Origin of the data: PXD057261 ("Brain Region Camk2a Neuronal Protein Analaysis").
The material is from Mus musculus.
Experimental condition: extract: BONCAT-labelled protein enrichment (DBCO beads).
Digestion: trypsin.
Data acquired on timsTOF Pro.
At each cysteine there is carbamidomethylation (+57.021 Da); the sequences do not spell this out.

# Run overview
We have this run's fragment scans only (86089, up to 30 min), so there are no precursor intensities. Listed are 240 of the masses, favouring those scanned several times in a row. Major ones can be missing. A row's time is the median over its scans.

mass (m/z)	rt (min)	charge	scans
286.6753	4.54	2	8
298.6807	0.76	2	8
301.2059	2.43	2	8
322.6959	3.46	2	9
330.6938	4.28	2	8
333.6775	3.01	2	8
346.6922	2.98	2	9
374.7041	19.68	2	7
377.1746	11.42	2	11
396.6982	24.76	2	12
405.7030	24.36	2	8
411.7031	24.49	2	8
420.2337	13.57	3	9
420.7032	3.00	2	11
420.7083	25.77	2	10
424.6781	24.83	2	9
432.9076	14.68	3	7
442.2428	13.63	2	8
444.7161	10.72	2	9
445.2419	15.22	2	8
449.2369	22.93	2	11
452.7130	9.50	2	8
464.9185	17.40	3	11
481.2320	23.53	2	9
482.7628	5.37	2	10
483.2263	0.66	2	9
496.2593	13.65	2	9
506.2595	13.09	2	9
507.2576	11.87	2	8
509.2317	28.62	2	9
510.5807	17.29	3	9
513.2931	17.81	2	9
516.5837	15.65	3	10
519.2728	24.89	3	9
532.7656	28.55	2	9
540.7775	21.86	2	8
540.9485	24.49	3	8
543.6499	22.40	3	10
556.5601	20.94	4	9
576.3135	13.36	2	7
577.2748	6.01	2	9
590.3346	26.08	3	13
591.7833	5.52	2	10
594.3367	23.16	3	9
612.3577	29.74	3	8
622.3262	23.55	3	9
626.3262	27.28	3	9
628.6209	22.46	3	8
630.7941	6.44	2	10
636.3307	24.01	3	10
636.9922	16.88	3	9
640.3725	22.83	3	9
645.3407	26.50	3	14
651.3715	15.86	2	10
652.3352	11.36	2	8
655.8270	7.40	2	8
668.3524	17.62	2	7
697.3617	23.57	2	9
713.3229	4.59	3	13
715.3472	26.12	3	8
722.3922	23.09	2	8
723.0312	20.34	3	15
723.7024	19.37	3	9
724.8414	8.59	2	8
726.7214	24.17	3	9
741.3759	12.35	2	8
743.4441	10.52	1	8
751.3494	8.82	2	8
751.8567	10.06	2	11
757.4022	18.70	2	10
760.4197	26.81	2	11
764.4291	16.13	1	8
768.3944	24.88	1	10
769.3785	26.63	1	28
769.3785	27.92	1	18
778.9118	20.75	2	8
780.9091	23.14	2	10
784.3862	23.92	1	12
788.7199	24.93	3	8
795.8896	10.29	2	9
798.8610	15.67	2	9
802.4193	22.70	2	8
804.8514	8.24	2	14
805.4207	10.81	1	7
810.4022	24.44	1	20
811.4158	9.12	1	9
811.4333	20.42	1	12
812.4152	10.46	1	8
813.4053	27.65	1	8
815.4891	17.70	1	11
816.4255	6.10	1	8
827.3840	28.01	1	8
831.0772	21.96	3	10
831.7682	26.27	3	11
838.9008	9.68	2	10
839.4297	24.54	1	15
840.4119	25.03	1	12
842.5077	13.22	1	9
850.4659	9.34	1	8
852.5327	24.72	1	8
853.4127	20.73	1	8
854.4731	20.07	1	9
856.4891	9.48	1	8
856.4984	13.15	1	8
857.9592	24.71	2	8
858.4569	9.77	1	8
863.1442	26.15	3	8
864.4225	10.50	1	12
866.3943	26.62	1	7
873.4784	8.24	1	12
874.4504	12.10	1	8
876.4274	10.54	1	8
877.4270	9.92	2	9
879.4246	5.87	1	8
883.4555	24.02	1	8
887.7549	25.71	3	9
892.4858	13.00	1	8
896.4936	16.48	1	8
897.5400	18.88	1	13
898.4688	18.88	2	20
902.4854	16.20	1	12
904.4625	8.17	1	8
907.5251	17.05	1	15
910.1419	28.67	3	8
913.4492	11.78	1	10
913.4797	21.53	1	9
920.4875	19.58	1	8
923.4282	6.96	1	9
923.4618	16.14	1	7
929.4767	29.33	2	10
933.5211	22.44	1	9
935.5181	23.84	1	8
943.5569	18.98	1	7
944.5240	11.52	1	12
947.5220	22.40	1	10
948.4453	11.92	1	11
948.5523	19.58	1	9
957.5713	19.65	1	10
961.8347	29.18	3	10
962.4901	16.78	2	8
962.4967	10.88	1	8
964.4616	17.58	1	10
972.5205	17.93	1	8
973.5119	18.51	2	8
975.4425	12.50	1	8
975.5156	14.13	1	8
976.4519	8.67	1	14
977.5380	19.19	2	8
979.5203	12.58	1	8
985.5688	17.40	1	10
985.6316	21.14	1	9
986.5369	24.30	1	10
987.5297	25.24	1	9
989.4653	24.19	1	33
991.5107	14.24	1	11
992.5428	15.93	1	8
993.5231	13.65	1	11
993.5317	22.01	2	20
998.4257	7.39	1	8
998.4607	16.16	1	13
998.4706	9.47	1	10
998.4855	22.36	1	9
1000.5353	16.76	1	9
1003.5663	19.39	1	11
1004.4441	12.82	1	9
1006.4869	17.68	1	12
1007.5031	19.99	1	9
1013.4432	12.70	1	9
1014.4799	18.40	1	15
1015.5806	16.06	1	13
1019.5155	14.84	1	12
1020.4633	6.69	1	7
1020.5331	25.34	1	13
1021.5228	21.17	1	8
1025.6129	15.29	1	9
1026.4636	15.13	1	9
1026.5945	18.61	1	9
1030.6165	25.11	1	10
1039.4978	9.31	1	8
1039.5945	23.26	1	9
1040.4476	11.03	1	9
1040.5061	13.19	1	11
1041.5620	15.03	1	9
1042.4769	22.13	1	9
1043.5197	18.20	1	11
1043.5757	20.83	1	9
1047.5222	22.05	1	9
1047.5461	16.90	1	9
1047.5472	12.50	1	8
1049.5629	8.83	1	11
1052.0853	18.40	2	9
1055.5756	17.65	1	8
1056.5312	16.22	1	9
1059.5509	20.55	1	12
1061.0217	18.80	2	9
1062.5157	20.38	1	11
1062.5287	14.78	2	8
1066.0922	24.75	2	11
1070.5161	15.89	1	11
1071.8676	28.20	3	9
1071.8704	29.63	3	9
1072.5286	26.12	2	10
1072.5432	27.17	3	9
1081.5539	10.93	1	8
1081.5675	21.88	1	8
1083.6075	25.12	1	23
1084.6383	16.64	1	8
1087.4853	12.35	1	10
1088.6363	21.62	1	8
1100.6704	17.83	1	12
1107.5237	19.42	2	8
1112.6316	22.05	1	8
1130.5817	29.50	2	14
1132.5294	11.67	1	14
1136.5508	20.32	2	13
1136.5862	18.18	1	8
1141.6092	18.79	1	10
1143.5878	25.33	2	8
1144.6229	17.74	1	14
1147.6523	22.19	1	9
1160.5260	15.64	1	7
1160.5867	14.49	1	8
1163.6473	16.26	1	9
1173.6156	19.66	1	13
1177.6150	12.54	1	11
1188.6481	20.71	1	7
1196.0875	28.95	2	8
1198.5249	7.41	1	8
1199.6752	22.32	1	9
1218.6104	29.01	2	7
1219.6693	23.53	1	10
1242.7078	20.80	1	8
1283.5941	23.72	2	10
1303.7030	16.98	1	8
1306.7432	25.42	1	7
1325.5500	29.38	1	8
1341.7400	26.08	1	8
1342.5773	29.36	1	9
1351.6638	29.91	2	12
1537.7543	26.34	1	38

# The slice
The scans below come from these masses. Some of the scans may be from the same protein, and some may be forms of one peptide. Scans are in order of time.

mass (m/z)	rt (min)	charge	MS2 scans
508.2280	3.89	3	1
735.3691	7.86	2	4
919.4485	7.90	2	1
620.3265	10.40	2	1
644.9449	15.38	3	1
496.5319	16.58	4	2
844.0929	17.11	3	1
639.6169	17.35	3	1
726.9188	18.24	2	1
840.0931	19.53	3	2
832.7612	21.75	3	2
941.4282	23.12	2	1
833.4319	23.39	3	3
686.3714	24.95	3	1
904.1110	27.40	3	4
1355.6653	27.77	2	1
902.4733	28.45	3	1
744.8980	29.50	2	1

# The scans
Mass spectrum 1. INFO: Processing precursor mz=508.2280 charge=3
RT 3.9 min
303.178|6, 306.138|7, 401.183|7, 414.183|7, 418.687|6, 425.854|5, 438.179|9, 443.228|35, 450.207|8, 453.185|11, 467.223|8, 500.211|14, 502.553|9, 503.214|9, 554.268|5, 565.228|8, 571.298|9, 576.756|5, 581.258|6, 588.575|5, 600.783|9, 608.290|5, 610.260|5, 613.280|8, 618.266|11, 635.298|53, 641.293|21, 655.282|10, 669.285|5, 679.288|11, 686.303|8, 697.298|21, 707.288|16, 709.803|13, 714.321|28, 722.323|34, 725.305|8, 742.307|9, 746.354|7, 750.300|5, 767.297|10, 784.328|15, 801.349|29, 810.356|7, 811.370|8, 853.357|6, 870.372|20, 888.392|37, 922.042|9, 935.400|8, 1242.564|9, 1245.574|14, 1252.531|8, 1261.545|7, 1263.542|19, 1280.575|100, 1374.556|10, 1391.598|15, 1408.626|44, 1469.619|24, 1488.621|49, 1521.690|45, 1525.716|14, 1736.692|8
Candidate: NQERGESSQGM(+15.99)QR (prob. 0.99)
What each peak is: y2 303.178; b7(2+) 401.183; y3 450.207; b9-17(2+) 500.211; p-17(3+) 502.553; y5-64 571.298; y5-17 618.266; y5 635.298; b6-17 697.298; b6 714.321; y6 722.323; b7-17 784.328; b7 801.349; b8-18 870.372; b8 888.392; y11-17 1263.542; y11 1280.575; y12-17 1391.598; y12 1408.626

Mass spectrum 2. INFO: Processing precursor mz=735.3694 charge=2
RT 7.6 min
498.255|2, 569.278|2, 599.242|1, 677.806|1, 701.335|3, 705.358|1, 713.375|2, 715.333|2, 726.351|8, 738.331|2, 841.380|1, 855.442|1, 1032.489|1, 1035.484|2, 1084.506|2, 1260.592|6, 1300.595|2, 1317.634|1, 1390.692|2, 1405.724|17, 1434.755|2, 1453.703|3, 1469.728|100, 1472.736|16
Candidate: KAVSPENM(+15.99)VTYSK (prob. 0.60)
What each peak is: y4 498.255; p-18(2+) 726.351; y7-17 841.380; y9 1084.506; p 1469.728

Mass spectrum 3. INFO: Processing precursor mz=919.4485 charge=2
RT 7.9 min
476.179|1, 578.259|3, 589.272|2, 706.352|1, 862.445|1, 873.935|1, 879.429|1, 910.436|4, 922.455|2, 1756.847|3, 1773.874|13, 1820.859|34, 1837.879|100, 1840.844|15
Candidate: QM(+15.99)AEIQSTAGVKPSCSK (prob. 0.90)
What each peak is: b4 476.179; y5 578.259; b5 589.272; y6 706.352; y8 862.445; p-18(2+) 910.436; p 1837.879

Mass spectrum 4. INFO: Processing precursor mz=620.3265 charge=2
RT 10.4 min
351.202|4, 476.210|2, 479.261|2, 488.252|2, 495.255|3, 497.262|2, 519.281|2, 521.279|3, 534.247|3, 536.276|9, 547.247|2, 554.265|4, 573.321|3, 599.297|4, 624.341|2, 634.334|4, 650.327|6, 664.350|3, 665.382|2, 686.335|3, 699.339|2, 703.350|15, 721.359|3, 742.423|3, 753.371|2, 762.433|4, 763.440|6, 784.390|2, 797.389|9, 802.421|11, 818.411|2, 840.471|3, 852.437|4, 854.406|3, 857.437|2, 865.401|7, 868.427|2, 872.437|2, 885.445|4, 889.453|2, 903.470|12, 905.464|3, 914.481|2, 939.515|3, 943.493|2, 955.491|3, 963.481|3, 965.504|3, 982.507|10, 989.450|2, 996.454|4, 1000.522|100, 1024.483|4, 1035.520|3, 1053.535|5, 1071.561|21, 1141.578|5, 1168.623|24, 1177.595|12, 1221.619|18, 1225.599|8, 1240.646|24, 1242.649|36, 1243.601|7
Candidate: APAPTVNTHFGK (prob. 0.99)
What each peak is: y3 351.202; y10(2+) 536.276; PTVNTH internal 650.327; y6-17 686.335; y6 703.350; y7 802.421; b9-17 872.437; y8-18 885.445; b9 889.453; y8 903.470; y9-18 982.507; y9 1000.522; y10-18 1053.535; y10 1071.561; y11 1168.623

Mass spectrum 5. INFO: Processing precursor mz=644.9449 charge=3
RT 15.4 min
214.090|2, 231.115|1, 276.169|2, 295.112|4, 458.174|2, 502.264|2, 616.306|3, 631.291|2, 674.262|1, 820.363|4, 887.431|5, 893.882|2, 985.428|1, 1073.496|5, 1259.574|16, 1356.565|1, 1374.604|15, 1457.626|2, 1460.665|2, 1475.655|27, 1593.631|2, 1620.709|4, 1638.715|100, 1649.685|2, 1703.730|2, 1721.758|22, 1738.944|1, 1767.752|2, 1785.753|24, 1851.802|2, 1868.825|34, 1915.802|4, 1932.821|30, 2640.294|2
Candidate: FM(+15.99)YTDWADRDNPETR (prob. 0.99)
What each peak is: b2-64 231.115; y2 276.169; b2 295.112; b3 458.174; y4 502.264; y5 616.306; y7 887.431; y8-17 985.428; y9 1073.496; y10 1259.574; y11 1374.604; y12-18 1457.626; y12 1475.655; y13-18 1620.709; y13 1638.715; y14-64 1721.758; y14-18 1767.752; y14 1785.753; p 1932.821

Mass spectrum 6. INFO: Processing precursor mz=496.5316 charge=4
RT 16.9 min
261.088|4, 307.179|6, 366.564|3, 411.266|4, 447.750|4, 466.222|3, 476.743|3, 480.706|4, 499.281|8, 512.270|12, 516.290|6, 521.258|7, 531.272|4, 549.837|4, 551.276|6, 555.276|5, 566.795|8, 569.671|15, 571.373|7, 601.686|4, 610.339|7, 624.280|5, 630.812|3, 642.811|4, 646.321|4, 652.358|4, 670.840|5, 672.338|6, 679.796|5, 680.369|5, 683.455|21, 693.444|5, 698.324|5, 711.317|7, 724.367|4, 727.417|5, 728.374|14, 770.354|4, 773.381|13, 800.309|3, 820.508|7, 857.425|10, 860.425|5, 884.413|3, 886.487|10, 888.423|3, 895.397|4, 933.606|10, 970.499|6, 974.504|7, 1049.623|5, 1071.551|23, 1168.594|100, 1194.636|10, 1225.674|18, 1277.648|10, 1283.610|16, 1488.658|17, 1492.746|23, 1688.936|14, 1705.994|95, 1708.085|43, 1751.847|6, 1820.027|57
Candidate: YNPRDQLYLHIGLKPR (prob. 0.90)
What each peak is: b2-17 261.088; b4 531.272; y6 683.455; y7 820.508; y8 933.606; b10-17 1283.610; y14-17 1688.936; y14 1705.994; y15 1820.027

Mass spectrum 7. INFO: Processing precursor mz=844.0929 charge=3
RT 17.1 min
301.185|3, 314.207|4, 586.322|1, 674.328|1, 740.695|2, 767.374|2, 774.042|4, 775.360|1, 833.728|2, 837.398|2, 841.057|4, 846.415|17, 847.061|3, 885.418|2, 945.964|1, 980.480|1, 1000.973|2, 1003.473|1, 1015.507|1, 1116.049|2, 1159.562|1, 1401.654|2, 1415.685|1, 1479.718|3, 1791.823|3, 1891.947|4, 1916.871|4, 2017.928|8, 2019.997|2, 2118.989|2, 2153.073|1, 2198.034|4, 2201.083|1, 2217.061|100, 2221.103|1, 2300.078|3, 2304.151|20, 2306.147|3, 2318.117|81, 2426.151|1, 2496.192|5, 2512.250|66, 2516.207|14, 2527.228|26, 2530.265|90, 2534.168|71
Candidate: VLTPTQVM(+15.99)NRPSSISW(+15.99)DGLDPGK (prob. 0.30)
What each peak is: y3 301.185; b3 314.207; y6 586.322; y8-18 885.418; y17(2+) 945.964; y18-18(2+) 1000.973; y21(2+) 1159.562; y16 1791.823; y20-64 2153.073; y20 2217.061; y21-18 2300.078; y21 2318.117; p 2530.265

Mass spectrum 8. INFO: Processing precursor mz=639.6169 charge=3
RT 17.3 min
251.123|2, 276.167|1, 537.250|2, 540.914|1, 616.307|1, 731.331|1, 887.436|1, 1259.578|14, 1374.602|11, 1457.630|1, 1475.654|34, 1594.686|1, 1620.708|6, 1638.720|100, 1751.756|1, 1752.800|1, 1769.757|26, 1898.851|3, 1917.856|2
Against scan 5, the neutral mass is about 15.98 Da lighter. Recurring here: that scan's y2, y5, y7, y10, y11, y12 and y13. Moved by the same mass: scan 5's y14 to 1769.757.
Candidate: FMYTDWADRDNPETR (prob. 0.99)
What each peak is: a2 251.123; y2 276.167; y9(2+) 537.250; y5 616.307; y6 731.331; y7 887.436; y10 1259.578; y11 1374.602; y12-18 1457.630; y12 1475.654; y13-18 1620.708; y13 1638.720; y14-18 1751.756; y14 1769.757

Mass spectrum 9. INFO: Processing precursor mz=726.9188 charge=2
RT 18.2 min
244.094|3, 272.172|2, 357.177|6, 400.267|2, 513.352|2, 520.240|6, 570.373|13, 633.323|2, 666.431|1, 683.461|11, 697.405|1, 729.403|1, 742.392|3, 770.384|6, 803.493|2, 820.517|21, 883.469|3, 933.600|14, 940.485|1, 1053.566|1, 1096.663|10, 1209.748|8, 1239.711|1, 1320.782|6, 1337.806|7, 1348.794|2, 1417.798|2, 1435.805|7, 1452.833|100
Relative to scan 6, this peptide measures about 530.27 Da lighter. Shared peaks include scan 6's y6, y7 and y8.
Candidate: DQLYLHIGLKPR (prob. 0.99)
What each peak is: b2 244.094; y2 272.172; b3 357.177; y3 400.267; y4 513.352; b4 520.240; y5 570.373; b5 633.323; y6-17 666.431; y6 683.461; a6 742.392; b6 770.384; y7-17 803.493; y7 820.517; b7 883.469; y8 933.600; b8 940.485; b9 1053.566; y9 1096.663; y10 1209.748; y11-17 1320.782; y11 1337.806; p 1452.833

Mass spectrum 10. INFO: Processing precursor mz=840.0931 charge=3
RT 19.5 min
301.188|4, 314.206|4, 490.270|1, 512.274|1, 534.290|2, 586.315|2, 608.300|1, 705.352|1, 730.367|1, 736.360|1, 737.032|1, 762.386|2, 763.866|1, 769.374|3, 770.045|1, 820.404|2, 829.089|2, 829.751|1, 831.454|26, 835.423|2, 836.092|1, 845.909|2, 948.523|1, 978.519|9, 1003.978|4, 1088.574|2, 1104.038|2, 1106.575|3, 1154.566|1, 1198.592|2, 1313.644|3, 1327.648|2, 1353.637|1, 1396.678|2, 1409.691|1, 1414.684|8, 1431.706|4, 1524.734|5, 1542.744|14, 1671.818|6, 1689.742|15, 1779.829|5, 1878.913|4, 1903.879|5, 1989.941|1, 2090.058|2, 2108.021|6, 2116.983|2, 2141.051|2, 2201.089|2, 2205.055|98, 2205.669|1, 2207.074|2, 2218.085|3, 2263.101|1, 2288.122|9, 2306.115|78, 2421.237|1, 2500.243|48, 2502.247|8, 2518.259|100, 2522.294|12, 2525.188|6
Candidate: unassigned

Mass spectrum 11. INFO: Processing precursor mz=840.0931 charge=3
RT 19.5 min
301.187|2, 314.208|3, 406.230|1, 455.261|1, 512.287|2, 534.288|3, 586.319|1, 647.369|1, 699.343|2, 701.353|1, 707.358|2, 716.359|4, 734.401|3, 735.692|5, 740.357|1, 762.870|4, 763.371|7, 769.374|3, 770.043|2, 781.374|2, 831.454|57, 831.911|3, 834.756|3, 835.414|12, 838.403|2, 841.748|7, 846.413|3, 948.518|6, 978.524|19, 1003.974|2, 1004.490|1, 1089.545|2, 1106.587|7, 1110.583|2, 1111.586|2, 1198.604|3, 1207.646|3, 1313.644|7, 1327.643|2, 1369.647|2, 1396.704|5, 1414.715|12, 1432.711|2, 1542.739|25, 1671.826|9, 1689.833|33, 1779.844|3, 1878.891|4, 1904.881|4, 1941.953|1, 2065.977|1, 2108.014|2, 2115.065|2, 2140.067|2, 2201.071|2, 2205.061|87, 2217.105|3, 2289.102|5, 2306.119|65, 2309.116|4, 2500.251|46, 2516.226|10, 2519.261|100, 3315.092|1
Candidate: unidentified

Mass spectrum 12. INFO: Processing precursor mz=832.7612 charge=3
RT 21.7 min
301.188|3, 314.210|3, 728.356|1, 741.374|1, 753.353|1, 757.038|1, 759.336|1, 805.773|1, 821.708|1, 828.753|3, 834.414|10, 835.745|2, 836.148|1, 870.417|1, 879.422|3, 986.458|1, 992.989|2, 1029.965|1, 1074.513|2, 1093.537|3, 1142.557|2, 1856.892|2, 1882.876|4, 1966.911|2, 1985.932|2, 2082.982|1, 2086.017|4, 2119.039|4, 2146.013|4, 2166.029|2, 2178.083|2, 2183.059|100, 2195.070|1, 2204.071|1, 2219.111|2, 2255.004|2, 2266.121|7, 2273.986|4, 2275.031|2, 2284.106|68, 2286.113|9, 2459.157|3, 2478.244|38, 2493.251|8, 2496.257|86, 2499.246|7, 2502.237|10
Candidate: VLTPTQVM(+15.99)NRPSSISWD(-18.01)GLDPGK (prob. 0.05); VLTPTQVM(+15.99)NRPSSISWDGLD(-18.01)PGK (prob. 0.05); VLTPTQVM(+15.99)NRPSSIS(-18.01)WDGLDPGK (prob. 0.05); VLTPTQVM(+15.99)NRPSS(-18.01)ISWDGLDPGK (prob. 0.05)
What each peak is, assuming the first: y3 301.188; b3 314.210; y20(3+) 728.356; y16-18(2+) 870.417; y16(2+) 879.422; y18(2+) 992.989; y21(2+) 1142.557; y17 1856.892; y19 2086.017; y20-17 2166.029; b20-18 2178.083; y20 2183.059; y21-18 2266.121; y21 2284.106; p 2496.257

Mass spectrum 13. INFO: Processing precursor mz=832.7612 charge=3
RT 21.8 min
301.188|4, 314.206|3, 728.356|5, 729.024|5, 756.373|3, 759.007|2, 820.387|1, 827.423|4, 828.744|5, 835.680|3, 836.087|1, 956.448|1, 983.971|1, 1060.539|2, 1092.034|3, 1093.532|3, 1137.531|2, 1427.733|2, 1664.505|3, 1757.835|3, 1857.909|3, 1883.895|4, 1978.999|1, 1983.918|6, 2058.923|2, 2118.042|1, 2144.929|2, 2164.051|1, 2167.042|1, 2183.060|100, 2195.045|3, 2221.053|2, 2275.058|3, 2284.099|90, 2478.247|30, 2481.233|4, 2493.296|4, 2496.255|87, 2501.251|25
Candidate: VLTPTQVM(+15.99)NRPSSISWDGLD(-18.01)PGK (prob. 0.15); VLTPTQVM(+15.99)NRPSSISWD(-18.01)GLDPGK (prob. 0.15); VLTPTQVM(+15.99)NRPSSIS(-18.01)WDGLDPGK (prob. 0.10)
What each peak is, assuming the first: y3 301.188; b3 314.206; y20(3+) 728.356; y9 956.448; y18-18(2+) 983.971; y20(2+) 1092.034; b13 1427.733; y16 1757.835; y20 2183.060; y21 2284.099; p 2496.255

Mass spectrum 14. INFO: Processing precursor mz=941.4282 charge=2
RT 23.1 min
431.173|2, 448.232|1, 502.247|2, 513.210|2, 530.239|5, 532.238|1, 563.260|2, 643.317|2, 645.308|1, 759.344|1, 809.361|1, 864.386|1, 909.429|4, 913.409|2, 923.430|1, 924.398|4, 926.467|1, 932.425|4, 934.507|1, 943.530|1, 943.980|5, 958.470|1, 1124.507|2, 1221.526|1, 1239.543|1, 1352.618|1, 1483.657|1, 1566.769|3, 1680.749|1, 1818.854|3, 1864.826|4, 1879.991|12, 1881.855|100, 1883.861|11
Candidate: VGCNVLDTVDM(+15.99)VDCLR (prob. 0.99)
What each peak is: b4 431.173; y3 448.232; a5 502.247; b5-17 513.210; b5 530.239; y4 563.260; b6 643.317; y5-17 645.308; y6 809.361; p-64(2+) 909.429; y7 924.398; p-18(2+) 932.425; b9 958.470; y9 1124.507; y10-18 1221.526; y10 1239.543; y11 1352.618; p 1881.855

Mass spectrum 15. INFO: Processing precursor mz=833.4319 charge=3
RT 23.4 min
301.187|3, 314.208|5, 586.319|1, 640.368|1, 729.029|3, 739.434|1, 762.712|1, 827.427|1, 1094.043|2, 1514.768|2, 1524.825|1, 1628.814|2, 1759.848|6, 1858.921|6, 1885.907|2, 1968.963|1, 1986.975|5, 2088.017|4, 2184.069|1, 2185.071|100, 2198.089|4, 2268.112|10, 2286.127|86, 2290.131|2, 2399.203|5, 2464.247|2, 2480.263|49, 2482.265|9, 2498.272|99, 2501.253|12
Candidate: VLTPTQVMNRPSSISWDGLDPGK (prob. 0.99)
What each peak is: y3 301.187; b3 314.208; y6 586.319; b6 640.368; y20(3+) 729.029; b7 739.434; y21(3+) 762.712; p-18(3+) 827.427; y14 1514.768; b14 1524.825; y15 1628.814; y16 1759.848; y17 1858.921; y18-18 1968.963; y18 1986.975; y19 2088.017; y20 2185.071; b20 2198.089; y21-18 2268.112; y21 2286.127; y22 2399.203; p 2498.272

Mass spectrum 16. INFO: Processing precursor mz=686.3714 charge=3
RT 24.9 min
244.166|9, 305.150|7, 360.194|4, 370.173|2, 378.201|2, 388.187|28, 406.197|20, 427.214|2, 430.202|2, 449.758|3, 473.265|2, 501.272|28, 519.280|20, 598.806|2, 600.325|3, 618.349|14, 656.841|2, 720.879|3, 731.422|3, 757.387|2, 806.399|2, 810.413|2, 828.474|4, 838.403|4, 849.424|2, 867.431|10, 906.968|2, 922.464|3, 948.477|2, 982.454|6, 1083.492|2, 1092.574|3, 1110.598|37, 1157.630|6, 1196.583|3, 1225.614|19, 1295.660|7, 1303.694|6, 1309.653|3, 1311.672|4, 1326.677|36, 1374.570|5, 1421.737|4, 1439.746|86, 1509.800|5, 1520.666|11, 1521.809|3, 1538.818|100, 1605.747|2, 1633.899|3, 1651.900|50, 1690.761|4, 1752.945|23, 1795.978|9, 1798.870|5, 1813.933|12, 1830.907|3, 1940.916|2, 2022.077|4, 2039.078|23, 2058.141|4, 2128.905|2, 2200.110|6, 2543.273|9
Candidate: (+27.99)-LYTLVLTDPDAPSRKDPK (prob. 0.80)
What each peak is: y2 244.166; b2 305.150; a3 378.201; b3-18 388.187; b3 406.197; y8(2+) 449.758; b4-18 501.272; b4 519.280; b5 618.349; y10-18 1092.574; y10 1110.598; y11 1225.614; b12-18 1309.653; y12 1326.677; y13-18 1421.737; y13 1439.746; y14 1538.818; y15-18 1633.899; y15 1651.900; y16 1752.945; b16 1813.933

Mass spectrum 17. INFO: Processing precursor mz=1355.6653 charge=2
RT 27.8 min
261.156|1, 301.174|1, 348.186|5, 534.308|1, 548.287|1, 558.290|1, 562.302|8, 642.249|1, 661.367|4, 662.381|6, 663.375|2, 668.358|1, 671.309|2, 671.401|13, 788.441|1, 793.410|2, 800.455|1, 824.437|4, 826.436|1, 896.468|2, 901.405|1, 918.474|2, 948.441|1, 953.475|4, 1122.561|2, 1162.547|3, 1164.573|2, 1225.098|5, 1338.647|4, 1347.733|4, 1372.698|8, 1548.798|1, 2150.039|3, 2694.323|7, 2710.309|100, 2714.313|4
Candidate: YVWLVYEQEQPLSCDEPILSNK (prob. 0.90)
What each peak is: y2 261.156; y3 348.186; a4 534.308; b4 562.302; b5 661.367; y6 671.401; y7 800.455; b6 824.437; b7 953.475; y19-18(2+) 1122.561; y10 1162.547; b10 1338.647; y12 1372.698; b12 1548.798; p 2710.309

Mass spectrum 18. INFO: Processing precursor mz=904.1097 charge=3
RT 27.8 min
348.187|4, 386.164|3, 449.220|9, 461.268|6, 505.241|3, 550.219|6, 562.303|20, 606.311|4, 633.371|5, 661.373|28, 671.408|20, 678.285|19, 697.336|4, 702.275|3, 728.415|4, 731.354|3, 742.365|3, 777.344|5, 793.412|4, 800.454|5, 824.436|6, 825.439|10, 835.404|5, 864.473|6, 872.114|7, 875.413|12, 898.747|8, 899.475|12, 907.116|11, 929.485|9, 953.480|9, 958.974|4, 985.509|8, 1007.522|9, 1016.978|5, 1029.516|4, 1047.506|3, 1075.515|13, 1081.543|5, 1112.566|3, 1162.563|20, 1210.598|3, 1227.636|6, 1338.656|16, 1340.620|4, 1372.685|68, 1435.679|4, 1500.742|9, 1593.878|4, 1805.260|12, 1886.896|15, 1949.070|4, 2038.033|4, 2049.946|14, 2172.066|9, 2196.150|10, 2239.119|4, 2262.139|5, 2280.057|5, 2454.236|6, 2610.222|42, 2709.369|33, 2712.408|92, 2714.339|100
The same neutral mass as scan 17, in a different charge state and at about the same time. Shared peaks include that scan's b6, b7, b10, y3, y6, y7, y10 and y12.
Candidate: YVWLVYEQEQPLSCDEPILSNK (prob. 0.99)
What each peak is: y3 348.187; b3 449.220; y4 461.268; YEQE internal 550.219; b4 562.303; b5 661.373; y6 671.408; PLSCDE internal 702.275; y13-17(2+) 742.365; y7 800.454; b6 824.436; b7 953.480; y17-17(2+) 1016.978; y9 1075.515; b8 1081.543; y10 1162.563; b9 1210.598; b10 1338.656; y12 1372.685; b11 1435.679; y13 1500.742; y16 1886.896; y17 2049.946; y19 2262.139

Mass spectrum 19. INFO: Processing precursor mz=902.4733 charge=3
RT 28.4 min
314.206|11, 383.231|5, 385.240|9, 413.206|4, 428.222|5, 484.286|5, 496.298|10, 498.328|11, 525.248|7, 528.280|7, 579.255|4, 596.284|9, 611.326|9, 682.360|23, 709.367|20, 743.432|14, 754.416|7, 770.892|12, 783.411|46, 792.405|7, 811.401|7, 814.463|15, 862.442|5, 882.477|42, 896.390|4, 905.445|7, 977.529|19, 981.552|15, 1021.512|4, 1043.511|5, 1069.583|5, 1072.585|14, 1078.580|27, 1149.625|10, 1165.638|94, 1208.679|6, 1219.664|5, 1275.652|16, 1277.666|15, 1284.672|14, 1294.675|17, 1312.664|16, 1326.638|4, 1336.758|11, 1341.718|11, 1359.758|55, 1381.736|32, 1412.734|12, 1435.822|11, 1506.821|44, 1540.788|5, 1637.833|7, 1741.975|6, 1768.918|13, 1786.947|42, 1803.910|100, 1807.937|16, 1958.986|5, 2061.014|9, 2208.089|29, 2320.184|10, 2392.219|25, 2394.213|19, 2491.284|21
Candidate: TLVALFTDHQWVEPSVVTADLHAR (prob. 0.99)
What each peak is: b3 314.206; PSVV internal 383.231; b4 385.240; VEPS internal 413.206; y4 496.298; b5 498.328; y5 611.326; y6 682.360; b13(2+) 770.892; y7 783.411; y8 882.477; y9 981.552; y11 1165.638; y12-17 1277.666; a11 1284.672; y12 1294.675; b11 1312.664; b13 1540.788; b14 1637.833; y18 2061.014; y19 2208.089; y21 2392.219; y22 2491.284

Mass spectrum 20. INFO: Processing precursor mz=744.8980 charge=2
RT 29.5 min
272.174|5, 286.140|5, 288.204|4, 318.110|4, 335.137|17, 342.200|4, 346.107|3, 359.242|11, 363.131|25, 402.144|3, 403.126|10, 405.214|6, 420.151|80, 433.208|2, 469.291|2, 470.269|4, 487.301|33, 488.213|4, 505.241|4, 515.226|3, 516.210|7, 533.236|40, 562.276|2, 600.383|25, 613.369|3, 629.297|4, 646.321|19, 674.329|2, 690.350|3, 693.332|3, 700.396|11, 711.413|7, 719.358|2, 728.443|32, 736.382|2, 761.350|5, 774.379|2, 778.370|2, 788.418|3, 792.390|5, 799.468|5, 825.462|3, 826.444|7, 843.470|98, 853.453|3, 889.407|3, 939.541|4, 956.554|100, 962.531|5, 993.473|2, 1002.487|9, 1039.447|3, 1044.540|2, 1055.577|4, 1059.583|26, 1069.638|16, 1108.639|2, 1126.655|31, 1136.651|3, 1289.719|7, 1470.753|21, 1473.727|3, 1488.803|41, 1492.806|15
Candidate: (+27.99)-GNYGLLDQIQALR (prob. 0.80)
What each peak is: y2 288.204; a3 335.137; LLD internal 342.200; b3-17 346.107; y3 359.242; b3 363.131; b4-18 402.144; b4-17 403.126; b4 420.151; y4-18 469.291; y4-17 470.269; y4 487.301; a5 505.241; b5-18 515.226; b5-17 516.210; b5 533.236; y5 600.383; b6-17 629.297; b6 646.321; y6-17 711.413; y6 728.443; p-17(2+) 736.382; b7 761.350; y7-18 825.462; y7-17 826.444; y7 843.470; b8 889.407; y8 956.554; b9 1002.487; y9 1069.638; y10-18 1108.639; y10 1126.655; y11 1289.719

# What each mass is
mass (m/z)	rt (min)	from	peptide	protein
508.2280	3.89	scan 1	NQERGESSQGM(+15.99)QR	Cd200
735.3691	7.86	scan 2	KAVSPENM(+15.99)VTYSK (uncertain)	Cd200, if the peptide is right
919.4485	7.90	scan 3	QM(+15.99)AEIQSTAGVKPSCSK	Nrxn1
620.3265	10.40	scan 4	APAPTVNTHFGK	Nlgn3
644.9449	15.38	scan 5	FM(+15.99)YTDWADRDNPETR	Nlgn3
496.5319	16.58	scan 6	YNPRDQLYLHIGLKPR	Nlgn3
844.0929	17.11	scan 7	VLTPTQVM(+15.99)NRPSSISW(+15.99)DGLDPGK (only a guess)	Pebp1, if the peptide is right
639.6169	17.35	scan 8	FMYTDWADRDNPETR	Nlgn3
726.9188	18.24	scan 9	DQLYLHIGLKPR	Nlgn3 (or a close relative)
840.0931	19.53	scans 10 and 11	unknown	-
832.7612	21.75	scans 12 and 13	VLTPTQVM(+15.99)NRPSSISWDGLD(-18.01)PGK (only a guess)	Pebp1, if the peptide is right
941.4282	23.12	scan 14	VGCNVLDTVDM(+15.99)VDCLR	Nlgn3
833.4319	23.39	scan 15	VLTPTQVMNRPSSISWDGLDPGK	Pebp1
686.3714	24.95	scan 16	(+27.99)-LYTLVLTDPDAPSRKDPK (uncertain)	Pebp1, if the peptide is right
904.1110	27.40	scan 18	YVWLVYEQEQPLSCDEPILSNK	Pebp1
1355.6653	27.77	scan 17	YVWLVYEQEQPLSCDEPILSNK	Pebp1
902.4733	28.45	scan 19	TLVALFTDHQWVEPSVVTADLHAR	Nlgn3
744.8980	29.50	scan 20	(+27.99)-GNYGLLDQIQALR (uncertain)	Nlgn3 (or a close relative), if the peptide is right

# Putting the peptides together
- Scans 4, 5, 6, 8, 9, 14 and 19: 6 peptides of Neuroligin-3 (Nlgn3, Q8BYM5). These scans cover residues 36-47, 315-330, 433-447, 450-473 and 573-588 of its 825 residues. 1 of the peptides could also come from a close relative. Scan 20 may belong here too.
- Scans 15, 17 and 18: 2 peptides of Phosphatidylethanolamine-binding protein 1 (Pebp1, P70296). These scans cover residues 40-62 and 120-141 of its 187 residues. Scans 7, 12, 13 and 16 may belong here too.